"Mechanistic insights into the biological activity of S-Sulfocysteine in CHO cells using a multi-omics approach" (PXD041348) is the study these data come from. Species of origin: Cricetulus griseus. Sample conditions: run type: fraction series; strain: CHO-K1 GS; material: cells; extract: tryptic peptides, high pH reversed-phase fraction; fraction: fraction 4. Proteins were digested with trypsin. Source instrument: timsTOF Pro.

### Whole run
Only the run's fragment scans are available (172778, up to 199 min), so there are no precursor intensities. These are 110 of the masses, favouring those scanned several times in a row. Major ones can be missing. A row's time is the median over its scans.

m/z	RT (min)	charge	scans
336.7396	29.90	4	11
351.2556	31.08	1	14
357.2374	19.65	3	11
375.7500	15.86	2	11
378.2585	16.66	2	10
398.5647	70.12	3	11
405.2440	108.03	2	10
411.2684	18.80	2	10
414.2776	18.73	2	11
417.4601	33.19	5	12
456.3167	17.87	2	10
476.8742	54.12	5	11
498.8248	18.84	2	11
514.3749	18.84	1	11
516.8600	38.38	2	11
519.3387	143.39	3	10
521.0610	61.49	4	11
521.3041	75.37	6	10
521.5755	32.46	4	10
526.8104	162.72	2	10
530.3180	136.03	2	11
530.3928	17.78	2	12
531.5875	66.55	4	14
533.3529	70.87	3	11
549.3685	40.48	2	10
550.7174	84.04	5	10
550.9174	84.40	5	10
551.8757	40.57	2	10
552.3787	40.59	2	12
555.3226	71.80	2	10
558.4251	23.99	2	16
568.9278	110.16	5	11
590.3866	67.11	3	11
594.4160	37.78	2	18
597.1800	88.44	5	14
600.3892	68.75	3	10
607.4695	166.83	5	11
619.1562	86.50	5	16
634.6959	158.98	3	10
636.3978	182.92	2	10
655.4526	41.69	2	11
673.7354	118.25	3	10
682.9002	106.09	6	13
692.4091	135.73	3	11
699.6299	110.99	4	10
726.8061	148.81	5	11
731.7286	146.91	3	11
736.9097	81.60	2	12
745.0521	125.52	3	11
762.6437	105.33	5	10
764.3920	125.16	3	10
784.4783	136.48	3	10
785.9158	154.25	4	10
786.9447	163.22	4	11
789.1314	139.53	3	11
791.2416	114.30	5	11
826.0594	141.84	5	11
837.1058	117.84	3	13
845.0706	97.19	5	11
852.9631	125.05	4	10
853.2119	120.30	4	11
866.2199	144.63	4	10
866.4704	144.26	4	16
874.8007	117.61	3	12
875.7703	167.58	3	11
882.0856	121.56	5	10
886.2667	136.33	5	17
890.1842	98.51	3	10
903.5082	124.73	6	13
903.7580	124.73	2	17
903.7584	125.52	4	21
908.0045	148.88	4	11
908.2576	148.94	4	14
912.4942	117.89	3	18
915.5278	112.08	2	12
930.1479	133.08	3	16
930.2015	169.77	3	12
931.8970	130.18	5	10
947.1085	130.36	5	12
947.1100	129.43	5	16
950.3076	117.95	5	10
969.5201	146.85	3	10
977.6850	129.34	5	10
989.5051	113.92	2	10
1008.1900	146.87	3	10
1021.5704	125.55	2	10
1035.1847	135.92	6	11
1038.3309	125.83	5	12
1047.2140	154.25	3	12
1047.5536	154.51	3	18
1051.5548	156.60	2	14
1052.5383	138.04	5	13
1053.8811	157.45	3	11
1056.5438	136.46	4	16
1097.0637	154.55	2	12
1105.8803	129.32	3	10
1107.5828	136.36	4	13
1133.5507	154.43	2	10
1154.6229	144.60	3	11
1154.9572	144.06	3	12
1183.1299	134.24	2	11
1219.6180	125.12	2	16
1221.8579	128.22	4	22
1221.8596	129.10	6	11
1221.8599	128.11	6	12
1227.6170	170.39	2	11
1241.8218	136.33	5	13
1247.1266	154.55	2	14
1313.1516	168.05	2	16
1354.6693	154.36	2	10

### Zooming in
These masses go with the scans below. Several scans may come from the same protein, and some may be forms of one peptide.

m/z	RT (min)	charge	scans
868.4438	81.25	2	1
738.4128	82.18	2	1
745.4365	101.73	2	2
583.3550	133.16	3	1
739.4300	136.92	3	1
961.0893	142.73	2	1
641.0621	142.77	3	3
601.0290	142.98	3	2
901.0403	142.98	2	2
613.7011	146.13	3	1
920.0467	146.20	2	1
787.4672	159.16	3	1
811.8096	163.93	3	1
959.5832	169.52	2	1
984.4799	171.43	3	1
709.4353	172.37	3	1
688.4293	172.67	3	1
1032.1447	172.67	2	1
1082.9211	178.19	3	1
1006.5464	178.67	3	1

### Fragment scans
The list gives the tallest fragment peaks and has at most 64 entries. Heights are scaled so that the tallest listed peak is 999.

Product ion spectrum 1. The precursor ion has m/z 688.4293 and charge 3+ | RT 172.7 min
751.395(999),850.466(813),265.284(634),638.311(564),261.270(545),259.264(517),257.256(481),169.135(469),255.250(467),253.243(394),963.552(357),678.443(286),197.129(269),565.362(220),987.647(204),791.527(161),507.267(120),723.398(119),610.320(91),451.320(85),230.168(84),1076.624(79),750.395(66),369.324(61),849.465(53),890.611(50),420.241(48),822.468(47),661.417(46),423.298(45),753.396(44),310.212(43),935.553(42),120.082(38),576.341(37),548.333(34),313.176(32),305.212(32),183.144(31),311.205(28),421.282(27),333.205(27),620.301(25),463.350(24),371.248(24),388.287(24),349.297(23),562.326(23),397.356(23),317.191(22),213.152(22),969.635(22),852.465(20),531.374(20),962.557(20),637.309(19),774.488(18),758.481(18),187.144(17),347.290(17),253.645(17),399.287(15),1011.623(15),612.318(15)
Likeliest peptide: [TMTpro]-DSMLVLLPVLLNK[TMTpro]
Assignment confidence: firm
Protein: Syntaxin-binding protein 3 (Stxbp3, G3IK27)
Peak assignments:
751.395(999) b_4,850.466(813) b_5,265.284(634) ?,638.311(564) b_3,261.270(545) ?,259.264(517) ?,257.256(481) ?,169.135(469) ?,255.250(467) ?,253.243(394) ?,963.552(357) b_6,678.443(286) y_3,197.129(269) int(PV),565.362(220) y_2,987.647(204) y_6,791.527(161) y_4,507.267(120) b_2,723.398(119) a_4,610.320(91) a_3,451.320(85) y_1,230.168(84) ?,1076.624(79) b_7,750.395(66) ?,369.324(61) ?,849.465(53) ?,890.611(50) y_5,420.241(48) b_1,822.468(47) a_5,661.417(46) y_3-NH3,423.298(45) int(VLLP),753.396(44) ?,310.212(43) int(LPV),935.553(42) a_6,120.082(38) ?,576.341(37) ?,548.333(34) y_2-NH3,313.176(32) ?,305.212(32) whole tag,183.144(31) ?,311.205(28) ?,421.282(27) ?,333.205(27) ?,620.301(25) b_3-H2O,463.350(24) ?,371.248(24) ?,388.287(24) ?,349.297(23) ?,562.326(23) ?,397.356(23) ?,317.191(22) ?,213.152(22) ?,969.635(22) ?,852.465(20) ?,531.374(20) ?,962.557(20) ?,637.309(19) ?,774.488(18) ?,758.481(18) ?,187.144(17) ?,347.290(17) ?,253.645(17) ?,399.287(15) ?,1011.623(15) ?,612.318(15) ?

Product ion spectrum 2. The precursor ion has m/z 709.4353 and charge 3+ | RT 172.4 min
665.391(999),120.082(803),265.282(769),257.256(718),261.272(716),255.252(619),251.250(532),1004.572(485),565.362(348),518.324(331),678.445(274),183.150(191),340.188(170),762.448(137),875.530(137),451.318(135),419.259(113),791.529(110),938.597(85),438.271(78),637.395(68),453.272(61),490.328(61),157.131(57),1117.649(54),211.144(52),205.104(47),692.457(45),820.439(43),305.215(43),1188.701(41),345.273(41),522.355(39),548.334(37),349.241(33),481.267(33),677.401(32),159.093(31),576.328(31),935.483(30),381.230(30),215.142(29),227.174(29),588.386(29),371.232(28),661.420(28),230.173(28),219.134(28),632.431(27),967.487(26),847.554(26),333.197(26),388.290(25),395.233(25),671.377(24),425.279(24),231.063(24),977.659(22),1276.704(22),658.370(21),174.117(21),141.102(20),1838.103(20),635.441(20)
Likeliest peptide: [TMTpro]-NVFPLELAFIINK[TMTpro]
Assignment confidence: firm
Protein: Alpha-N-acetylglucosaminidase (Naglu, G3HLX3)
Peak assignments:
665.391(999) b_3,120.082(803) imm F,265.282(769) ?,257.256(718) ?,261.272(716) ?,255.252(619) ?,251.250(532) ?,1004.572(485) b_6,565.362(348) y_2,518.324(331) b_2,678.445(274) y_3,183.150(191) int(PL-CO),340.188(170) int(PLE),762.448(137) b_4,875.530(137) b_5,451.318(135) y_1,419.259(113) b_1,791.529(110) y_4,938.597(85) y_5,438.271(78) ?,637.395(68) a_3,453.272(61) int(PLEL),490.328(61) a_2,157.131(57) ?,1117.649(54) b_7,211.144(52) int(PL),205.104(47) ?,692.457(45) ?,820.439(43) ?,305.215(43) whole tag,1188.701(41) b_8,345.273(41) ?,522.355(39) ?,548.334(37) y_2-NH3,349.241(33) ?,481.267(33) ?,677.401(32) ?,159.093(31) ?,576.328(31) ?,935.483(30) ?,381.230(30) ?,215.142(29) ?,227.174(29) int(II),588.386(29) ?,371.232(28) ?,661.420(28) y_3-NH3,230.173(28) ?,219.134(28) ?,632.431(27) ?,967.487(26) ?,847.554(26) ?,333.197(26) ?,388.290(25) ?,395.233(25) ?,671.377(24) int(PLELAF),425.279(24) ?,231.063(24) ?,977.659(22) ?,1276.704(22) ?,658.370(21) ?,174.117(21) ?,141.102(20) ?,1838.103(20) ?,635.441(20) ?

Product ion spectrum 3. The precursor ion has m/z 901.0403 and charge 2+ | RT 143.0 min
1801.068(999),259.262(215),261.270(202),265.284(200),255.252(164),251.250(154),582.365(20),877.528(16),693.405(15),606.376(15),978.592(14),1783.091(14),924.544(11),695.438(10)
Likeliest peptide: [TMTpro]-TSLSALTQLMK[TMTpro]
Assignment confidence: good
Protein: Syntaxin-binding protein 3 (Stxbp3, G3IK27)
Peak assignments:
1801.068(999) parent,259.262(215) ?,261.270(202) ?,265.284(200) ?,255.252(164) ?,251.250(154) ?,582.365(20) y_2,877.528(16) b_6,693.405(15) b_4,606.376(15) b_3,978.592(14) b_7,1783.091(14) ?,924.544(11) y_5,695.438(10) y_3

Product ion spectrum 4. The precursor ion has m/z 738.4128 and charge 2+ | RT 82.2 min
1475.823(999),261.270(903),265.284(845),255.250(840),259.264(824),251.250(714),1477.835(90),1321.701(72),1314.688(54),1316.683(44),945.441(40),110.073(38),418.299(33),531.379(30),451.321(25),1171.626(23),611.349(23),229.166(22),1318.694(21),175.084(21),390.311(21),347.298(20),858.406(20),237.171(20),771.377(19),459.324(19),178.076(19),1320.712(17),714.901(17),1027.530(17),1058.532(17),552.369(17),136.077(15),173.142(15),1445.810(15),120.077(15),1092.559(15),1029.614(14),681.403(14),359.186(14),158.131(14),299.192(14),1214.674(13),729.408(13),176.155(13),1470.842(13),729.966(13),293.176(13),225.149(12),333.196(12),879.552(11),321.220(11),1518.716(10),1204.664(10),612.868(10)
Likeliest peptide: [TMTpro]-LLSSC[Carbamidomethyl]C[Carbamidomethyl]K[TMTpro]
Assignment confidence: fair
Alternatives: [TMTpro]-ILSSC[Carbamidomethyl]C[Carbamidomethyl]K[TMTpro] (speculative)
I/L variants: identical fragment masses.
Protein: Syntaxin-binding protein 3 (Stxbp3, G3IK27)
Peak assignments (best match):
1475.823(999) parent,261.270(903) ?,265.284(845) ?,255.250(840) ?,259.264(824) ?,251.250(714) ?,1477.835(90) ?,1321.701(72) ?,1314.688(54) ?,1316.683(44) ?,945.441(40) y_5,110.073(38) ?,418.299(33) b_1,531.379(30) b_2,451.321(25) y_1,1171.626(23) ?,611.349(23) y_2,229.166(22) ?,1318.694(21) ?,175.084(21) ?,390.311(21) a_1,347.298(20) ?,858.406(20) y_4,237.171(20) ?,771.377(19) y_3,459.324(19) ?,178.076(19) ?,1320.712(17) ?,714.901(17) ?,1027.530(17) ?,1058.532(17) y_6,552.369(17) ?,136.077(15) ?,173.142(15) ?,1445.810(15) ?,120.077(15) ?,1092.559(15) ?,1029.614(14) ?,681.403(14) ?,359.186(14) ?,158.131(14) ?,299.192(14) ?,1214.674(13) ?,729.408(13) parent-H2O++,176.155(13) ?,1470.842(13) ?,729.966(13) ?,293.176(13) ?,225.149(12) ?,333.196(12) ?,879.552(11) ?,321.220(11) ?,1518.716(10) ?,1204.664(10) ?,612.868(10) ?

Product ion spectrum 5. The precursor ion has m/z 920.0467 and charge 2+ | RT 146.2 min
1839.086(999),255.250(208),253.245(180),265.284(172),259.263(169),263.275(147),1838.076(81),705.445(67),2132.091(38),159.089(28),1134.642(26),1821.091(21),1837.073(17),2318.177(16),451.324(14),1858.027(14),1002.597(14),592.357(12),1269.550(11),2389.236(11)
Likeliest peptide: [TMTpro]-SSLLPSLEAWK[TMTpro]
Assignment confidence: good
Protein: D-3-phosphoglycerate dehydrogenase (Phgdh, G3HP75)
Peak assignments:
1839.086(999) parent,255.250(208) ?,253.245(180) ?,265.284(172) ?,259.263(169) ?,263.275(147) ?,1838.076(81) ?,705.445(67) b_4,2132.091(38) ?,159.089(28) imm W,1134.642(26) y_7,1821.091(21) ?,1837.073(17) ?,2318.177(16) ?,451.324(14) y_1,1858.027(14) ?,1002.597(14) b_7,592.357(12) b_3,1269.550(11) ?,2389.236(11) ?

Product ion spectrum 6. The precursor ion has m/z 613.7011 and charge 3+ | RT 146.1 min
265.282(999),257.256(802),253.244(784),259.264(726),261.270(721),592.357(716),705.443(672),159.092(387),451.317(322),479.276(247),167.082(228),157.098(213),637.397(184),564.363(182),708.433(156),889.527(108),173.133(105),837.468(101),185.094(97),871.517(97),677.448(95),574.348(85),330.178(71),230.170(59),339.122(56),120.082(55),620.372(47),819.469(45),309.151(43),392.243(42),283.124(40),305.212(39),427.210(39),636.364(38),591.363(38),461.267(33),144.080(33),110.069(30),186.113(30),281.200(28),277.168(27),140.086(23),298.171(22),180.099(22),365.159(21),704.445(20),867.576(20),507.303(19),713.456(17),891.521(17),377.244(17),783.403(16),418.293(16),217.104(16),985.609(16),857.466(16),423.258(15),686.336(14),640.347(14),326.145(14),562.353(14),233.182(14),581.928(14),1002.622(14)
Same neutral mass as scan 5, in a different charge state and at about the same time. Shared peaks include that scan's b_3, b_4 and y_1.
Likeliest peptide: [TMTpro]-SSLLPSLEAWK[TMTpro]
Assignment confidence: firm
Protein: D-3-phosphoglycerate dehydrogenase (Phgdh, G3HP75)
Peak assignments:
265.282(999) ?,257.256(802) ?,253.244(784) ?,259.264(726) ?,261.270(721) ?,592.357(716) b_3,705.443(672) b_4,159.092(387) imm W,451.317(322) y_1,479.276(247) b_2,167.082(228) ?,157.098(213) ?,637.397(184) y_2,564.363(182) a_3,708.433(156) y_3,889.527(108) b_6,173.133(105) ?,837.468(101) y_4,185.094(97) ?,871.517(97) b_6-H2O,677.448(95) a_4,574.348(85) b_3-H2O,330.178(71) ?,230.170(59) ?,339.122(56) ?,120.082(55) ?,620.372(47) y_2-NH3,819.469(45) y_4-H2O,309.151(43) ?,392.243(42) b_1,283.124(40) ?,305.212(39) whole tag,427.210(39) ?,636.364(38) ?,591.363(38) ?,461.267(33) b_2-H2O,144.080(33) ?,110.069(30) ?,186.113(30) ?,281.200(28) ?,277.168(27) ?,140.086(23) ?,298.171(22) ?,180.099(22) ?,365.159(21) ?,704.445(20) ?,867.576(20) ?,507.303(19) ?,713.456(17) ?,891.521(17) ?,377.244(17) ?,783.403(16) ?,418.293(16) ?,217.104(16) ?,985.609(16) ?,857.466(16) ?,423.258(15) ?,686.336(14) ?,640.347(14) ?,326.145(14) ?,562.353(14) ?,233.182(14) ?,581.928(14) ?,1002.622(14) ?

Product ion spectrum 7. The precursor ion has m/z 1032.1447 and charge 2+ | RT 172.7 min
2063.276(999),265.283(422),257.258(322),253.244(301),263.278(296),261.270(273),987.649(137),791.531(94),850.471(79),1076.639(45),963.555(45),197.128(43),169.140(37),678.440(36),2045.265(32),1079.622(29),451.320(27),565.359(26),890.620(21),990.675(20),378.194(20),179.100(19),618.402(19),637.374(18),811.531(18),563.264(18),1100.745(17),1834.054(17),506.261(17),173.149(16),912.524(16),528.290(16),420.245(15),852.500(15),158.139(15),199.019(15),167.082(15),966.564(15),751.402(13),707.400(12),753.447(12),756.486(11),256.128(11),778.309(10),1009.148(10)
The same neutral mass as scan 1, at another charge and at about the same time. Recurring here: scan 1's b_5, b_6, b_7, y_1, y_2, y_3, y_4 and y_6.
Likeliest peptide: [TMTpro]-DSMLVLLPVLLNK[TMTpro]
Assignment confidence: good
Protein: Syntaxin-binding protein 3 (Stxbp3, G3IK27)
Peak assignments:
2063.276(999) parent,265.283(422) ?,257.258(322) ?,253.244(301) ?,263.278(296) ?,261.270(273) ?,987.649(137) y_6,791.531(94) y_4,850.471(79) b_5,1076.639(45) b_7,963.555(45) b_6,197.128(43) ?,169.140(37) ?,678.440(36) y_3,2045.265(32) ?,1079.622(29) ?,451.320(27) y_1,565.359(26) y_2,890.620(21) ?,990.675(20) ?,378.194(20) ?,179.100(19) ?,618.402(19) ?,637.374(18) ?,811.531(18) ?,563.264(18) ?,1100.745(17) y_7,1834.054(17) ?,506.261(17) ?,173.149(16) ?,912.524(16) ?,528.290(16) ?,420.245(15) b_1,852.500(15) ?,158.139(15) ?,199.019(15) ?,167.082(15) ?,966.564(15) ?,751.402(13) b_4,707.400(12) ?,753.447(12) ?,756.486(11) ?,256.128(11) ?,778.309(10) ?,1009.148(10) ?

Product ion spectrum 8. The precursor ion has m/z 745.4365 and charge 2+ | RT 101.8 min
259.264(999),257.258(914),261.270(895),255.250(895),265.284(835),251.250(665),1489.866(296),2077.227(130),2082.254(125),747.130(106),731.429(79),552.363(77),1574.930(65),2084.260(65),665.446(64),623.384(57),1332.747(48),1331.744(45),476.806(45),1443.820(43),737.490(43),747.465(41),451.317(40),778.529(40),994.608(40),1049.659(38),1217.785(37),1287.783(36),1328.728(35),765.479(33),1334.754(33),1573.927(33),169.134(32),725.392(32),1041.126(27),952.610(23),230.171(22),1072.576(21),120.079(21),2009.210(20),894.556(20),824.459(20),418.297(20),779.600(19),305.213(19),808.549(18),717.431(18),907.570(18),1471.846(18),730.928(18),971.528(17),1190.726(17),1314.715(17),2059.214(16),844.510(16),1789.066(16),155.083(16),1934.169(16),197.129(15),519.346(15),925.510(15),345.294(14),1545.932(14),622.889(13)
Likeliest peptide: [TMTpro]-LTFVC[Carbamidomethyl]NK[TMTpro]
Assignment confidence: good
Protein: Complement component receptor 1-like protein (Cr1l, A0A9J7G080)
Peak assignments:
259.264(999) ?,257.258(914) ?,261.270(895) ?,255.250(895) ?,265.284(835) ?,251.250(665) ?,1489.866(296) parent,2077.227(130) ?,2082.254(125) ?,747.130(106) ?,731.429(79) ?,552.363(77) ?,1574.930(65) ?,2084.260(65) ?,665.446(64) ?,623.384(57) ?,1332.747(48) ?,1331.744(45) ?,476.806(45) ?,1443.820(43) ?,737.490(43) a_4,747.465(41) b_4-H2O,451.317(40) y_1,778.529(40) ?,994.608(40) ?,1049.659(38) ?,1217.785(37) ?,1287.783(36) ?,1328.728(35) ?,765.479(33) b_4,1334.754(33) ?,1573.927(33) ?,169.134(32) ?,725.392(32) y_3,1041.126(27) ?,952.610(23) ?,230.171(22) ?,1072.576(21) y_6,120.079(21) imm F,2009.210(20) ?,894.556(20) ?,824.459(20) y_4,418.297(20) b_1,779.600(19) ?,305.213(19) whole tag,808.549(18) ?,717.431(18) ?,907.570(18) ?,1471.846(18) ?,730.928(18) ?,971.528(17) y_5,1190.726(17) ?,1314.715(17) ?,2059.214(16) ?,844.510(16) ?,1789.066(16) ?,155.083(16) ?,1934.169(16) ?,197.129(15) ?,519.346(15) b_2,925.510(15) b_5,345.294(14) ?,1545.932(14) ?,622.889(13) ?

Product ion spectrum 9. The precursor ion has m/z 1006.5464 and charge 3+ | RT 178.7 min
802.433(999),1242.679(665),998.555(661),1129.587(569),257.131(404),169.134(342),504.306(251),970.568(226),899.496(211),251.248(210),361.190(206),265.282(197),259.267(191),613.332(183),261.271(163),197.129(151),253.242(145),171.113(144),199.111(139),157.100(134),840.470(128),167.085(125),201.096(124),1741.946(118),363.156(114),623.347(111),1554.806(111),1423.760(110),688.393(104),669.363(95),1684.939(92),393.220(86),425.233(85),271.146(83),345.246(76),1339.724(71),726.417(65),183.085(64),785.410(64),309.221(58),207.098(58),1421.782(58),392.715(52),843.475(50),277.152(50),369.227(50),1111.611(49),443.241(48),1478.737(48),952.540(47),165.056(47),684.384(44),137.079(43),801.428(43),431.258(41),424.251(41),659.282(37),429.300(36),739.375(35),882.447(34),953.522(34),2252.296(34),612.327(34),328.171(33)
Likeliest peptide: [TMTpro]-AQPSNPVMLPTMIGLLAEAGVQLLSY
Assignment confidence: good
Protein: D-3-phosphoglycerate dehydrogenase (Phgdh, G3HP75)
Peak assignments:
802.433(999) b_5,1242.679(665) b_9,998.555(661) b_7,1129.587(569) b_8,257.131(404) ?,169.134(342) int(PV-CO),504.306(251) b_2,970.568(226) ?,899.496(211) b_6,251.248(210) ?,361.190(206) ?,265.282(197) ?,259.267(191) ?,613.332(183) int(PTMIGL),261.271(163) ?,197.129(151) int(PV),253.242(145) ?,171.113(144) int(IG),199.111(139) ?,157.100(134) ?,840.470(128) ?,167.085(125) ?,201.096(124) ?,1741.946(118) b_14,363.156(114) ?,623.347(111) y_5,1554.806(111) b_12-NH3,1423.760(110) b_11-NH3,688.393(104) b_4,669.363(95) ?,1684.939(92) b_13,393.220(86) ?,425.233(85) ?,271.146(83) ?,345.246(76) ?,1339.724(71) b_10,726.417(65) ?,183.085(64) ?,785.410(64) b_5-NH3,309.221(58) ?,207.098(58) ?,1421.782(58) ?,392.715(52) ?,843.475(50) ?,277.152(50) ?,369.227(50) ?,1111.611(49) b_8-H2O,443.241(48) ?,1478.737(48) ?,952.540(47) ?,165.056(47) ?,684.384(44) ?,137.079(43) ?,801.428(43) ?,431.258(41) ?,424.251(41) ?,659.282(37) ?,429.300(36) ?,739.375(35) ?,882.447(34) b_6-NH3,953.522(34) ?,2252.296(34) ?,612.327(34) ?,328.171(33) ?

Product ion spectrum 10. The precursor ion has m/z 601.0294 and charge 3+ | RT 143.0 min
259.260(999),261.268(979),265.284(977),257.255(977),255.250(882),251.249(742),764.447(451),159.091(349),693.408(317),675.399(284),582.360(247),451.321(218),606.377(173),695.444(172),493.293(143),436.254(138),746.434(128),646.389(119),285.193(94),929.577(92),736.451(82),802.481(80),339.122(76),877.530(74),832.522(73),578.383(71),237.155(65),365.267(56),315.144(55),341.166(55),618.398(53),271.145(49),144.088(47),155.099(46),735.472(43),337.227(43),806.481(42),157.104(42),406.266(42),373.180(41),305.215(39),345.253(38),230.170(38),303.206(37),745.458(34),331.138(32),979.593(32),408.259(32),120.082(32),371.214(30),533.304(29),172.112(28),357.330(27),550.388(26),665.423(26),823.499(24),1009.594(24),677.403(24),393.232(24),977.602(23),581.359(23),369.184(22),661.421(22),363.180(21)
Same neutral mass as scan 3, at another charge and at about the same time. Shared peaks include that scan's b_3, b_4, b_6, y_2 and y_3.
Likeliest peptide: [TMTpro]-TSLSALTQLMK[TMTpro]
Assignment confidence: firm
Protein: Syntaxin-binding protein 3 (Stxbp3, G3IK27)
Peak assignments:
259.260(999) ?,261.268(979) ?,265.284(977) ?,257.255(977) ?,255.250(882) ?,251.249(742) ?,764.447(451) b_5,159.091(349) ?,693.408(317) b_4,675.399(284) b_4-H2O,582.360(247) y_2,451.321(218) y_1,606.377(173) b_3,695.444(172) y_3,493.293(143) b_2,436.254(138) ?,746.434(128) b_5-H2O,646.389(119) y_9-NH3++,285.193(94) ?,929.577(92) ?,736.451(82) a_5,802.481(80) ?,339.122(76) ?,877.530(74) b_6,832.522(73) ?,578.383(71) a_3,237.155(65) ?,365.267(56) ?,315.144(55) ?,341.166(55) ?,618.398(53) ?,271.145(49) ?,144.088(47) ?,155.099(46) ?,735.472(43) ?,337.227(43) ?,806.481(42) y_4-NH3,157.104(42) ?,406.266(42) b_1,373.180(41) ?,305.215(39) whole tag,345.253(38) ?,230.170(38) ?,303.206(37) ?,745.458(34) ?,331.138(32) ?,979.593(32) ?,408.259(32) ?,120.082(32) ?,371.214(30) ?,533.304(29) ?,172.112(28) ?,357.330(27) ?,550.388(26) ?,665.423(26) ?,823.499(24) y_4,1009.594(24) ?,677.403(24) ?,393.232(24) ?,977.602(23) ?,581.359(23) ?,369.184(22) ?,661.421(22) ?,363.180(21) ?

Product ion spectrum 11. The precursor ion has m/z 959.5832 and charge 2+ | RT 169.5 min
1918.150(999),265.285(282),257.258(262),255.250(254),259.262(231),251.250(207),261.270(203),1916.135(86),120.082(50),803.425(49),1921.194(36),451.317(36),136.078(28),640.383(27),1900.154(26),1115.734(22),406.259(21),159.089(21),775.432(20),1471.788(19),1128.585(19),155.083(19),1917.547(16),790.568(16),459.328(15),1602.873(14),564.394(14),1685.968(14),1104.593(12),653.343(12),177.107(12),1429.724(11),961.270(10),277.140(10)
Likeliest peptide: [TMTpro]-TFSYPLDLLLK[TMTpro]
Assignment confidence: good
Protein: Trafficking protein particle complex subunit (Trappc4, G3I977)
Peak assignments:
1918.150(999) parent,265.285(282) ?,257.258(262) ?,255.250(254) ?,259.262(231) ?,251.250(207) ?,261.270(203) ?,1916.135(86) ?,120.082(50) imm F,803.425(49) b_4,1921.194(36) ?,451.317(36) y_1,136.078(28) imm Y,640.383(27) ?,1900.154(26) ?,1115.734(22) y_7,406.259(21) b_1,159.089(21) ?,775.432(20) a_4,1471.788(19) ?,1128.585(19) b_7,155.083(19) ?,1917.547(16) ?,790.568(16) y_4,459.328(15) ?,1602.873(14) ?,564.394(14) y_2,1685.968(14) ?,1104.593(12) ?,653.343(12) ?,177.107(12) ?,1429.724(11) ?,961.270(10) ?,277.140(10) ?

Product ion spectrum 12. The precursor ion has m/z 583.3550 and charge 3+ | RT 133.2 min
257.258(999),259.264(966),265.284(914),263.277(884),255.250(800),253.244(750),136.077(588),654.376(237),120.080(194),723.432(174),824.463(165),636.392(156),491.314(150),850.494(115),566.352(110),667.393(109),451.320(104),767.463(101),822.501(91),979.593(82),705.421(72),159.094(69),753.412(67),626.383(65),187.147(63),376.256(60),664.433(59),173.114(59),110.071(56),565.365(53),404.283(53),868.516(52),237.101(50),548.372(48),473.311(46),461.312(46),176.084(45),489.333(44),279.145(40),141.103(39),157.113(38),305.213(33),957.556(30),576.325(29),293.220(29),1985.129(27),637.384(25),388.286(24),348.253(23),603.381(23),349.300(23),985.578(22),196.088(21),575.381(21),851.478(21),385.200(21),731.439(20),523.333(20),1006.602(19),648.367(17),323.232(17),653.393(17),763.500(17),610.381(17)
Likeliest peptide: [TMTpro]-AIFSVYVVNK[TMTpro]
Assignment confidence: firm
Protein: Trafficking protein particle complex subunit (Trappc4, G3I977)
Peak assignments:
257.258(999) ?,259.264(966) ?,265.284(914) ?,263.277(884) ?,255.250(800) ?,253.244(750) ?,136.077(588) imm Y,654.376(237) ?,120.080(194) imm F,723.432(174) b_4,824.463(165) ?,636.392(156) b_3,491.314(150) ?,850.494(115) ?,566.352(110) ?,667.393(109) ?,451.320(104) y_1,767.463(101) ?,822.501(91) b_5,979.593(82) ?,705.421(72) b_4-H2O,159.094(69) ?,753.412(67) ?,626.383(65) ?,187.147(63) ?,376.256(60) b_1,664.433(59) y_3,173.114(59) ?,110.071(56) ?,565.365(53) y_2,404.283(53) ?,868.516(52) ?,237.101(50) ?,548.372(48) ?,473.311(46) ?,461.312(46) ?,176.084(45) ?,489.333(44) b_2,279.145(40) ?,141.103(39) ?,157.113(38) ?,305.213(33) whole tag,957.556(30) ?,576.325(29) ?,293.220(29) ?,1985.129(27) ?,637.384(25) ?,388.286(24) ?,348.253(23) a_1,603.381(23) ?,349.300(23) ?,985.578(22) b_6,196.088(21) ?,575.381(21) ?,851.478(21) ?,385.200(21) ?,731.439(20) ?,523.333(20) ?,1006.602(19) ?,648.367(17) ?,323.232(17) ?,653.393(17) ?,763.500(17) y_4,610.381(17) ?
Looks chimeric with: [TMTpro]-VSYLTLVTDK[TMTpro] (3+), giving 491.314 [b_2], 654.376 [b_3], 667.393 [y_3], 767.463 [b_4], 868.516 [b_5]

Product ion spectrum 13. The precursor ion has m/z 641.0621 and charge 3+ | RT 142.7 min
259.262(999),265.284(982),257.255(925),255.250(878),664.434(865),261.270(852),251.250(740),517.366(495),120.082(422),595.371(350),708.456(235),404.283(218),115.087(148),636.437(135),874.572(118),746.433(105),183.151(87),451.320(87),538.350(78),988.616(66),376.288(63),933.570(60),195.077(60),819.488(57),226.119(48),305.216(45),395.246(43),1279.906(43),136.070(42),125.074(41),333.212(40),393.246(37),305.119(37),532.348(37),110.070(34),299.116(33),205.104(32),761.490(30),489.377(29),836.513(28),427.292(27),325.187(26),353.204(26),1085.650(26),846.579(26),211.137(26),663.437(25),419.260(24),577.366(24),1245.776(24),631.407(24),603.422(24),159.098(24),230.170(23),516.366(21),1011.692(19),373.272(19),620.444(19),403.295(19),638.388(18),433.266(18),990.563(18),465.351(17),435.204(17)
Likeliest peptide: [TMTpro]-VLFPLNPQLGSK[TMTpro]
Assignment confidence: firm
Protein: Complement component receptor 1-like protein (Cr1l, A0A9J7G080)
Peak assignments:
259.262(999) ?,265.284(982) ?,257.255(925) ?,255.250(878) ?,664.434(865) b_3,261.270(852) ?,251.250(740) ?,517.366(495) b_2,120.082(422) imm F,595.371(350) y_3,708.456(235) y_4,404.283(218) b_1,115.087(148) ?,636.437(135) a_3,874.572(118) b_5,746.433(105) ?,183.151(87) ?,451.320(87) y_1,538.350(78) y_2,988.616(66) b_6,376.288(63) a_1,933.570(60) y_6,195.077(60) ?,819.488(57) y_5-NH3,226.119(48) ?,305.216(45) whole tag,395.246(43) ?,1279.906(43) ?,136.070(42) ?,125.074(41) ?,333.212(40) ?,393.246(37) ?,305.119(37) ?,532.348(37) ?,110.070(34) ?,299.116(33) ?,205.104(32) ?,761.490(30) b_4,489.377(29) a_2,836.513(28) y_5,427.292(27) ?,325.187(26) int(PLN),353.204(26) ?,1085.650(26) ?,846.579(26) a_5,211.137(26) ?,663.437(25) ?,419.260(24) ?,577.366(24) y_3-H2O,1245.776(24) ?,631.407(24) ?,603.422(24) ?,159.098(24) ?,230.170(23) ?,516.366(21) ?,1011.692(19) ?,373.272(19) ?,620.444(19) ?,403.295(19) ?,638.388(18) ?,433.266(18) ?,990.563(18) ?,465.351(17) ?,435.204(17) ?

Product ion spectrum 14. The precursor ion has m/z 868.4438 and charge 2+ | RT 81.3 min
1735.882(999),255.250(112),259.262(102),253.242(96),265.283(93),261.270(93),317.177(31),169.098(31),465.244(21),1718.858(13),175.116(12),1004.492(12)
Likeliest peptide: [TMTpro]-C[Carbamidomethyl]PAVWNGSGAVSAR
Assignment confidence: tentative
Protein: Syntaxin-binding protein 3 (Stxbp3, G3IK27), if the peptide is right
Peak assignments:
1735.882(999) parent,255.250(112) ?,259.262(102) ?,253.242(96) ?,265.283(93) ?,261.270(93) ?,317.177(31) ?,169.098(31) ?,465.244(21) b_1,1718.858(13) ?,175.116(12) y_1,1004.492(12) y_10

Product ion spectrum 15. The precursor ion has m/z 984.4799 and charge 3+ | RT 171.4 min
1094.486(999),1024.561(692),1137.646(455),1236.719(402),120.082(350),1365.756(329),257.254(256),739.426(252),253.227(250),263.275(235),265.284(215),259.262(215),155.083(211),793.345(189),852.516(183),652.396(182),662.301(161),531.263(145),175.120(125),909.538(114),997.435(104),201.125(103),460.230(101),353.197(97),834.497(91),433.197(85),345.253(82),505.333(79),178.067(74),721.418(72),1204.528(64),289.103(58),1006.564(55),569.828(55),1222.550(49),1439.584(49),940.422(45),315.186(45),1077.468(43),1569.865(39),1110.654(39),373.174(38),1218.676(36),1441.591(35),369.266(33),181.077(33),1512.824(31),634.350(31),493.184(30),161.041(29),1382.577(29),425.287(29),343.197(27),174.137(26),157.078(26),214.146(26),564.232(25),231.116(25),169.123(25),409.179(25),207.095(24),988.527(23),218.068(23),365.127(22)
Likeliest peptide: [TMTpro]-SLFSLGDIVEFGC[Carbamidomethyl]QPGFMMAGNNR
Assignment confidence: firm
Protein: Complement component receptor 1-like protein (Cr1l, A0A9J7G080)
Peak assignments:
1094.486(999) y_10,1024.561(692) b_7,1137.646(455) b_8,1236.719(402) b_9,120.082(350) imm F,1365.756(329) b_10,257.254(256) ?,739.426(252) b_4,253.227(250) ?,263.275(235) ?,265.284(215) ?,259.262(215) ?,155.083(211) int(PG),793.345(189) y_7,852.516(183) b_5,652.396(182) b_3,662.301(161) y_6,531.263(145) y_5,175.120(125) y_1,909.538(114) b_6,997.435(104) y_9,201.125(103) int(SL),460.230(101) y_4,353.197(97) ?,834.497(91) b_5-H2O,433.197(85) ?,345.253(82) ?,505.333(79) b_2,178.067(74) ?,721.418(72) b_4-H2O,1204.528(64) ?,289.103(58) ?,1006.564(55) b_7-H2O,569.828(55) ?,1222.550(49) y_11,1439.584(49) y_13,940.422(45) y_8,315.186(45) ?,1077.468(43) y_10-NH3,1569.865(39) b_12,1110.654(39) ?,373.174(38) int(SLGD),1218.676(36) ?,1441.591(35) ?,369.266(33) ?,181.077(33) ?,1512.824(31) b_11,634.350(31) ?,493.184(30) int(FGC[Carbamidomethyl]Q),161.041(29) ?,1382.577(29) y_12,425.287(29) ?,343.197(27) ?,174.137(26) ?,157.078(26) ?,214.146(26) ?,564.232(25) int(PGFMM),231.116(25) ?,169.123(25) ?,409.179(25) ?,207.095(24) ?,988.527(23) ?,218.068(23) ?,365.127(22) int(FGC[Carbamidomethyl])

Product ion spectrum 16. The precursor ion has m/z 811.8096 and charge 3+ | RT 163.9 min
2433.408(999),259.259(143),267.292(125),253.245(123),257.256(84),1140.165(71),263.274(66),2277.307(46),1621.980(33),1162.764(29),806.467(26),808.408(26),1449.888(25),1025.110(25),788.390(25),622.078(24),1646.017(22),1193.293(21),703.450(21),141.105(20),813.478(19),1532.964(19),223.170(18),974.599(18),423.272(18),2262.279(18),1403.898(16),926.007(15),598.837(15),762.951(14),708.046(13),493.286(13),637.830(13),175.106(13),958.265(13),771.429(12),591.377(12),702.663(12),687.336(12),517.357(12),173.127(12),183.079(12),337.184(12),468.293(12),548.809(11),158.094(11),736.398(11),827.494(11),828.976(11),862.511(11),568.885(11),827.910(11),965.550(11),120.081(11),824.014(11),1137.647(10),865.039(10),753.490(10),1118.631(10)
Likeliest peptide: [TMTpro]-LPRPLPALLQELTEATPNR
Assignment confidence: good
Protein: Alpha-N-acetylglucosaminidase (Naglu, G3HLX3)
Peak assignments:
2433.408(999) parent,259.259(143) ?,267.292(125) ?,253.245(123) ?,257.256(84) ?,1140.165(71) ?,263.274(66) ?,2277.307(46) ?,1621.980(33) ?,1162.764(29) b_8,806.467(26) ?,808.408(26) ?,1449.888(25) ?,1025.110(25) ?,788.390(25) y_7,622.078(24) ?,1646.017(22) b_12,1193.293(21) ?,703.450(21) ?,141.105(20) ?,813.478(19) ?,1532.964(19) b_11,223.170(18) ?,974.599(18) ?,423.272(18) ?,2262.279(18) ?,1403.898(16) b_10,926.007(15) ?,598.837(15) ?,762.951(14) ?,708.046(13) ?,493.286(13) ?,637.830(13) ?,175.106(13) ?,958.265(13) ?,771.429(12) ?,591.377(12) ?,702.663(12) ?,687.336(12) y_6,517.357(12) ?,173.127(12) ?,183.079(12) ?,337.184(12) ?,468.293(12) ?,548.809(11) ?,158.094(11) y_1-NH3,736.398(11) ?,827.494(11) ?,828.976(11) ?,862.511(11) ?,568.885(11) ?,827.910(11) ?,965.550(11) ?,120.081(11) ?,824.014(11) ?,1137.647(10) ?,865.039(10) b_13-H2O++,753.490(10) ?,1118.631(10) ?

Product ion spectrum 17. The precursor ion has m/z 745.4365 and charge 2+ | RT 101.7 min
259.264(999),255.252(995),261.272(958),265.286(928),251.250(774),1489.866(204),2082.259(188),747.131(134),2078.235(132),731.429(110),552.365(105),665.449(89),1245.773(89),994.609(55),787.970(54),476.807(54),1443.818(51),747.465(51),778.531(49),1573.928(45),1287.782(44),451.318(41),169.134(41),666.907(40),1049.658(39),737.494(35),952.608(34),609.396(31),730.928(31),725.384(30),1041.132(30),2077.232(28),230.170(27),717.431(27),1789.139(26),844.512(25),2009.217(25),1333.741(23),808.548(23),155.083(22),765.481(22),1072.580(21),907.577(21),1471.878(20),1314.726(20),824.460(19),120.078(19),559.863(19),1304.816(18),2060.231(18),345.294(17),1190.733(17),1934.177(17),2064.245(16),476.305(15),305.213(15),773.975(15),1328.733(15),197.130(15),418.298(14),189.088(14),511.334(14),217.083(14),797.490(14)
Same precursor as scan 8 and at about the same time. Recurring here: that scan's b_1, b_4, y_1, y_3, y_4 and y_6.
Likeliest peptide: [TMTpro]-LTFVC[Carbamidomethyl]NK[TMTpro]
Assignment confidence: good
Protein: Complement component receptor 1-like protein (Cr1l, A0A9J7G080)
Peak assignments:
259.264(999) ?,255.252(995) ?,261.272(958) ?,265.286(928) ?,251.250(774) ?,1489.866(204) parent,2082.259(188) ?,747.131(134) ?,2078.235(132) ?,731.429(110) ?,552.365(105) ?,665.449(89) ?,1245.773(89) ?,994.609(55) ?,787.970(54) ?,476.807(54) ?,1443.818(51) ?,747.465(51) b_4-H2O,778.531(49) ?,1573.928(45) ?,1287.782(44) ?,451.318(41) y_1,169.134(41) ?,666.907(40) ?,1049.658(39) ?,737.494(35) ?,952.608(34) ?,609.396(31) ?,730.928(31) ?,725.384(30) y_3,1041.132(30) ?,2077.232(28) ?,230.170(27) ?,717.431(27) ?,1789.139(26) ?,844.512(25) ?,2009.217(25) ?,1333.741(23) ?,808.548(23) ?,155.083(22) ?,765.481(22) b_4,1072.580(21) y_6,907.577(21) ?,1471.878(20) ?,1314.726(20) ?,824.460(19) y_4,120.078(19) imm F,559.863(19) ?,1304.816(18) ?,2060.231(18) ?,345.294(17) ?,1190.733(17) ?,1934.177(17) ?,2064.245(16) ?,476.305(15) ?,305.213(15) whole tag,773.975(15) ?,1328.733(15) ?,197.130(15) ?,418.298(14) b_1,189.088(14) ?,511.334(14) ?,217.083(14) ?,797.490(14) ?

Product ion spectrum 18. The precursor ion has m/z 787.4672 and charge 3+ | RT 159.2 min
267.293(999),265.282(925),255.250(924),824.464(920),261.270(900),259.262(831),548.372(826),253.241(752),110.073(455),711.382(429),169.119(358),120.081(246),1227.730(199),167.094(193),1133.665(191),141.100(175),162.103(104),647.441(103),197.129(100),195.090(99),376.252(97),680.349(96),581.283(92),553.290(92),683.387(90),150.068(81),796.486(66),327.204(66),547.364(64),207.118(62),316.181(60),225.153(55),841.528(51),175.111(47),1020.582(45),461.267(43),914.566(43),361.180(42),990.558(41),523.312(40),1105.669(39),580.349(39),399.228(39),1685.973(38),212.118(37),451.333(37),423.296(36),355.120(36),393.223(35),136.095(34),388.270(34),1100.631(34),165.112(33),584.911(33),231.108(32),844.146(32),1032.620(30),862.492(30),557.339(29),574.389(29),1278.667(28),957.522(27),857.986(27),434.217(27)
Likeliest peptide: [TMTpro]-AFGMIPVLPAFAGHVPK[TMTpro]
Assignment confidence: firm
Protein: Alpha-N-acetylglucosaminidase (Naglu, G3HLX3)
Peak assignments:
267.293(999) ?,265.282(925) ?,255.250(924) ?,824.464(920) b_5,261.270(900) ?,259.262(831) ?,548.372(826) y_2,253.241(752) ?,110.073(455) imm H,711.382(429) b_4,169.119(358) ?,120.081(246) imm F,1227.730(199) y_9,167.094(193) ?,1133.665(191) b_8,141.100(175) ?,162.103(104) ?,647.441(103) y_3,197.129(100) ?,195.090(99) ?,376.252(97) b_1,680.349(96) ?,581.283(92) int(PAFAGH),553.290(92) ?,683.387(90) a_4,150.068(81) ?,796.486(66) ?,327.204(66) ?,547.364(64) ?,207.118(62) ?,316.181(60) ?,225.153(55) ?,841.528(51) y_5,175.111(47) ?,1020.582(45) b_7,461.267(43) ?,914.566(43) ?,361.180(42) ?,990.558(41) ?,523.312(40) b_2,1105.669(39) a_8,580.349(39) b_3,399.228(39) ?,1685.973(38) ?,212.118(37) ?,451.333(37) ?,423.296(36) int(IPVL),355.120(36) ?,393.223(35) ?,136.095(34) ?,388.270(34) ?,1100.631(34) ?,165.112(33) ?,584.911(33) ?,231.108(32) ?,844.146(32) ?,1032.620(30) ?,862.492(30) ?,557.339(29) ?,574.389(29) ?,1278.667(28) ?,957.522(27) ?,857.986(27) ?,434.217(27) ?

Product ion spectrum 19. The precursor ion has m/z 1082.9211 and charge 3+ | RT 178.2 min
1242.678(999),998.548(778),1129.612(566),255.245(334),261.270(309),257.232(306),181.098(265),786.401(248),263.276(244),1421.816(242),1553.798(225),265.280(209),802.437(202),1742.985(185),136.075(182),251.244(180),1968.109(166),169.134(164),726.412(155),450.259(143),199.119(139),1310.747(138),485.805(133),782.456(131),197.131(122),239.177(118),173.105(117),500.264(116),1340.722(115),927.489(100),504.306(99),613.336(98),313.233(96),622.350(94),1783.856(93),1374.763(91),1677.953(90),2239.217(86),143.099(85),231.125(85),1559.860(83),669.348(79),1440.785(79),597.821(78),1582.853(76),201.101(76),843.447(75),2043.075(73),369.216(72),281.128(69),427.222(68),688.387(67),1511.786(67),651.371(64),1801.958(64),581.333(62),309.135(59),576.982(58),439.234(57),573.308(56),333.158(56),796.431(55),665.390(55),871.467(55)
Compared with scan 9, this peptide measures about 229.12 Da heavier. Shared peaks include that scan's b_2, b_4, b_5, b_7, b_8 and b_9.
Likeliest peptide: [TMTpro]-AQPSNPVMLPTMIGLLAEAGVQLLSYQT
Assignment confidence: good
Protein: D-3-phosphoglycerate dehydrogenase (Phgdh, G3HP75)
Peak assignments:
1242.678(999) b_9,998.548(778) b_7,1129.612(566) b_8,255.245(334) ?,261.270(309) ?,257.232(306) ?,181.098(265) ?,786.401(248) ?,263.276(244) ?,1421.816(242) ?,1553.798(225) b_12-H2O,265.280(209) ?,802.437(202) b_5,1742.985(185) ?,136.075(182) imm Y,251.244(180) ?,1968.109(166) b_16,169.134(164) ?,726.412(155) ?,450.259(143) ?,199.119(139) ?,1310.747(138) ?,485.805(133) ?,782.456(131) ?,197.131(122) ?,239.177(118) ?,173.105(117) ?,500.264(116) ?,1340.722(115) ?,927.489(100) ?,504.306(99) b_2,613.336(98) int(PTMIGL),313.233(96) ?,622.350(94) ?,1783.856(93) ?,1374.763(91) ?,1677.953(90) ?,2239.217(86) b_19,143.099(85) ?,231.125(85) ?,1559.860(83) ?,669.348(79) ?,1440.785(79) b_11,597.821(78) ?,1582.853(76) ?,201.101(76) ?,843.447(75) ?,2043.075(73) ?,369.216(72) ?,281.128(69) ?,427.222(68) ?,688.387(67) b_4,1511.786(67) ?,651.371(64) ?,1801.958(64) ?,581.333(62) ?,309.135(59) ?,576.982(58) ?,439.234(57) ?,573.308(56) ?,333.158(56) ?,796.431(55) ?,665.390(55) ?,871.467(55) ?

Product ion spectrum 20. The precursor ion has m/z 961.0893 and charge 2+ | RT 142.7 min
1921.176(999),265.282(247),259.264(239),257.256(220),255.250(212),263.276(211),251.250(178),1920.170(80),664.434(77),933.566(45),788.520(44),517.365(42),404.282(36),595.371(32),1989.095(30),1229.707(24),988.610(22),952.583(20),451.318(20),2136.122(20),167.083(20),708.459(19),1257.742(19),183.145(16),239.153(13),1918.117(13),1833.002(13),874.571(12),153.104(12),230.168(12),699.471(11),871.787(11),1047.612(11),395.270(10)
Same neutral mass as scan 13, at another charge and at about the same time. The peaks in common include that scan's b_2, b_3, b_5, b_6, y_1, y_3, y_4 and y_6.
Likeliest peptide: [TMTpro]-VLFPLNPQLGSK[TMTpro]
Assignment confidence: good
Protein: Complement component receptor 1-like protein (Cr1l, A0A9J7G080)
Peak assignments:
1921.176(999) parent,265.282(247) ?,259.264(239) ?,257.256(220) ?,255.250(212) ?,263.276(211) ?,251.250(178) ?,1920.170(80) ?,664.434(77) b_3,933.566(45) y_6,788.520(44) ?,517.365(42) b_2,404.282(36) b_1,595.371(32) y_3,1989.095(30) ?,1229.707(24) ?,988.610(22) b_6,952.583(20) parent-NH3++,451.318(20) y_1,2136.122(20) ?,167.083(20) ?,708.459(19) y_4,1257.742(19) y_9,183.145(16) ?,239.153(13) ?,1918.117(13) ?,1833.002(13) ?,874.571(12) b_5,153.104(12) ?,230.168(12) ?,699.471(11) ?,871.787(11) ?,1047.612(11) y_7,395.270(10) ?

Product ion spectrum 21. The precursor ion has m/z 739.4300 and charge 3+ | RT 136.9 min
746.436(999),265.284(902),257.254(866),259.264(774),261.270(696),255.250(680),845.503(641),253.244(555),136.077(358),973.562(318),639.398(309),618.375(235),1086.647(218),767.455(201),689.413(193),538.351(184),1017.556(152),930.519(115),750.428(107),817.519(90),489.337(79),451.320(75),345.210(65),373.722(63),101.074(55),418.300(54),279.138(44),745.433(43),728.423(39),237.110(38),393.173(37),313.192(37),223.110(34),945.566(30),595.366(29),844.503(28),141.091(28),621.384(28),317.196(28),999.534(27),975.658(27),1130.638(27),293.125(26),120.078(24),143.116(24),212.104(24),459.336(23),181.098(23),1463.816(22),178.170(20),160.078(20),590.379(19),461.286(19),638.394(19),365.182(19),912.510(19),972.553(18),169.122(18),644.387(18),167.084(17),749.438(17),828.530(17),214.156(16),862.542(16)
Likeliest peptide: [TMTpro]-LAEAGVQLLSYQTSK[TMTpro]
Assignment confidence: firm
Protein: D-3-phosphoglycerate dehydrogenase (Phgdh, G3HP75)
Peak assignments:
746.436(999) b_5,265.284(902) ?,257.254(866) ?,259.264(774) ?,261.270(696) ?,255.250(680) ?,845.503(641) b_6,253.244(555) ?,136.077(358) imm Y,973.562(318) b_7,639.398(309) y_3,618.375(235) b_3,1086.647(218) b_8,767.455(201) y_4,689.413(193) b_4,538.351(184) y_2,1017.556(152) y_6,930.519(115) y_5,750.428(107) y_4-NH3,817.519(90) ?,489.337(79) b_2,451.320(75) y_1,345.210(65) ?,373.722(63) ?,101.074(55) ?,418.300(54) b_1,279.138(44) ?,745.433(43) ?,728.423(39) b_5-H2O,237.110(38) ?,393.173(37) int(YQT),313.192(37) ?,223.110(34) ?,945.566(30) a_7,595.366(29) ?,844.503(28) ?,141.091(28) ?,621.384(28) y_3-H2O,317.196(28) ?,999.534(27) y_6-H2O,975.658(27) ?,1130.638(27) y_7,293.125(26) ?,120.078(24) ?,143.116(24) ?,212.104(24) ?,459.336(23) ?,181.098(23) ?,1463.816(22) ?,178.170(20) ?,160.078(20) ?,590.379(19) a_3,461.286(19) ?,638.394(19) ?,365.182(19) ?,912.510(19) y_5-H2O,972.553(18) ?,169.122(18) ?,644.387(18) ?,167.084(17) ?,749.438(17) ?,828.530(17) ?,214.156(16) ?,862.542(16) ?

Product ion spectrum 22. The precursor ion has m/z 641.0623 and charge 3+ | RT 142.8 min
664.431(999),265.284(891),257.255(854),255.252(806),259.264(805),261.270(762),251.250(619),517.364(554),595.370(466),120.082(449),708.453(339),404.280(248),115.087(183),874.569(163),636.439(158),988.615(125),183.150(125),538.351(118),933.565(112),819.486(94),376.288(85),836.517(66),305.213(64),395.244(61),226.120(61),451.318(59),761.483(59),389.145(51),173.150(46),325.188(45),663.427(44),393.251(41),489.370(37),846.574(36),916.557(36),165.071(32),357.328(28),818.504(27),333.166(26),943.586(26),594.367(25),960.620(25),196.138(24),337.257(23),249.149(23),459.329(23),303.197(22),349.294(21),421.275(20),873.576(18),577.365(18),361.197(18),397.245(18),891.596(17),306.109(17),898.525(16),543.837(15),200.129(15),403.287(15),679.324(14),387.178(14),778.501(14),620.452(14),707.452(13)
The same precursor as scan 13 and at about the same time. Recurring here: that scan's b_5, b_6, y_1, y_2, y_3, y_4, y_5 and y_6.
Likeliest peptide: [TMTpro]-VLFPLNPQLGSK[TMTpro]
Assignment confidence: firm
Protein: Complement component receptor 1-like protein (Cr1l, A0A9J7G080)
Peak assignments:
664.431(999) b_3,265.284(891) ?,257.255(854) ?,255.252(806) ?,259.264(805) ?,261.270(762) ?,251.250(619) ?,517.364(554) b_2,595.370(466) y_3,120.082(449) imm F,708.453(339) y_4,404.280(248) b_1,115.087(183) ?,874.569(163) b_5,636.439(158) a_3,988.615(125) b_6,183.150(125) ?,538.351(118) y_2,933.565(112) y_6,819.486(94) y_5-NH3,376.288(85) a_1,836.517(66) y_5,305.213(64) whole tag,395.244(61) ?,226.120(61) ?,451.318(59) y_1,761.483(59) b_4,389.145(51) ?,173.150(46) ?,325.188(45) int(PLN),663.427(44) ?,393.251(41) ?,489.370(37) a_2,846.574(36) a_5,916.557(36) ?,165.071(32) ?,357.328(28) ?,818.504(27) y_5-H2O,333.166(26) ?,943.586(26) ?,594.367(25) ?,960.620(25) a_6,196.138(24) ?,337.257(23) ?,249.149(23) ?,459.329(23) ?,303.197(22) ?,349.294(21) ?,421.275(20) ?,873.576(18) ?,577.365(18) y_3-H2O,361.197(18) ?,397.245(18) ?,891.596(17) ?,306.109(17) ?,898.525(16) ?,543.837(15) ?,200.129(15) ?,403.287(15) ?,679.324(14) ?,387.178(14) ?,778.501(14) ?,620.452(14) ?,707.452(13) ?

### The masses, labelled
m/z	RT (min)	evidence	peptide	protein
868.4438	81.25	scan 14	[TMTpro]-C[Carbamidomethyl]PAVWNGSGAVSAR (uncertain)	Stxbp3, if the peptide is right
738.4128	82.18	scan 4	[TMTpro]-LLSSC[Carbamidomethyl]C[Carbamidomethyl]K[TMTpro] (I or L uncertain)	Stxbp3
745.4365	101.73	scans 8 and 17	[TMTpro]-LTFVC[Carbamidomethyl]NK[TMTpro]	Cr1l
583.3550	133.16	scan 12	[TMTpro]-AIFSVYVVNK[TMTpro]	Trappc4
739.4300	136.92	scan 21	[TMTpro]-LAEAGVQLLSYQTSK[TMTpro]	Phgdh
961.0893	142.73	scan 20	[TMTpro]-VLFPLNPQLGSK[TMTpro]	Cr1l
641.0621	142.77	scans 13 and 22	[TMTpro]-VLFPLNPQLGSK[TMTpro]	Cr1l
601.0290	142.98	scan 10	[TMTpro]-TSLSALTQLMK[TMTpro]	Stxbp3
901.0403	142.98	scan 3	[TMTpro]-TSLSALTQLMK[TMTpro]	Stxbp3
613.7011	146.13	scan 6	[TMTpro]-SSLLPSLEAWK[TMTpro]	Phgdh
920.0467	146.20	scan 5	[TMTpro]-SSLLPSLEAWK[TMTpro]	Phgdh
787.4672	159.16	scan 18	[TMTpro]-AFGMIPVLPAFAGHVPK[TMTpro]	Naglu
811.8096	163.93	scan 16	[TMTpro]-LPRPLPALLQELTEATPNR	Naglu
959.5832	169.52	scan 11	[TMTpro]-TFSYPLDLLLK[TMTpro]	Trappc4
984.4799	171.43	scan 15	[TMTpro]-SLFSLGDIVEFGC[Carbamidomethyl]QPGFMMAGNNR	Cr1l
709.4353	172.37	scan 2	[TMTpro]-NVFPLELAFIINK[TMTpro]	Naglu
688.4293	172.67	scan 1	[TMTpro]-DSMLVLLPVLLNK[TMTpro]	Stxbp3
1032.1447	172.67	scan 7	[TMTpro]-DSMLVLLPVLLNK[TMTpro]	Stxbp3
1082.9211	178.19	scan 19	[TMTpro]-AQPSNPVMLPTMIGLLAEAGVQLLSYQT	Phgdh
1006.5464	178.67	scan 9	[TMTpro]-AQPSNPVMLPTMIGLLAEAGVQLLSY	Phgdh

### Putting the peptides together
- Scans 1, 3, 4, 7 and 10: 3 peptides of Syntaxin-binding protein 3 (Stxbp3, G3IK27). These scans cover residues 44-50, 322-332 and 385-397 of its 593 residues. Scan 14 may belong here too.
- Scans 2, 16 and 18: 3 peptides of Alpha-N-acetylglucosaminidase (Naglu, G3HLX3). These scans cover residues 109-127, 234-250 and 699-711 of its 740 residues.
- Scans 5, 6, 9, 19 and 21: 4 peptides of D-3-phosphoglycerate dehydrogenase (Phgdh, G3HP75). These scans cover residues 470-499 and 512-522 of its 533 residues.
- Scans 8, 13, 15, 17, 20 and 22: 3 peptides of Complement component receptor 1-like protein (Cr1l, A0A9J7G080). These scans cover residues 253-276 and 310-328 of its 491 residues.
- Scans 11 and 12: 2 peptides of Trafficking protein particle complex subunit (Trappc4, G3I977). These scans cover residues 2-11 and 31-41 of its 219 residues.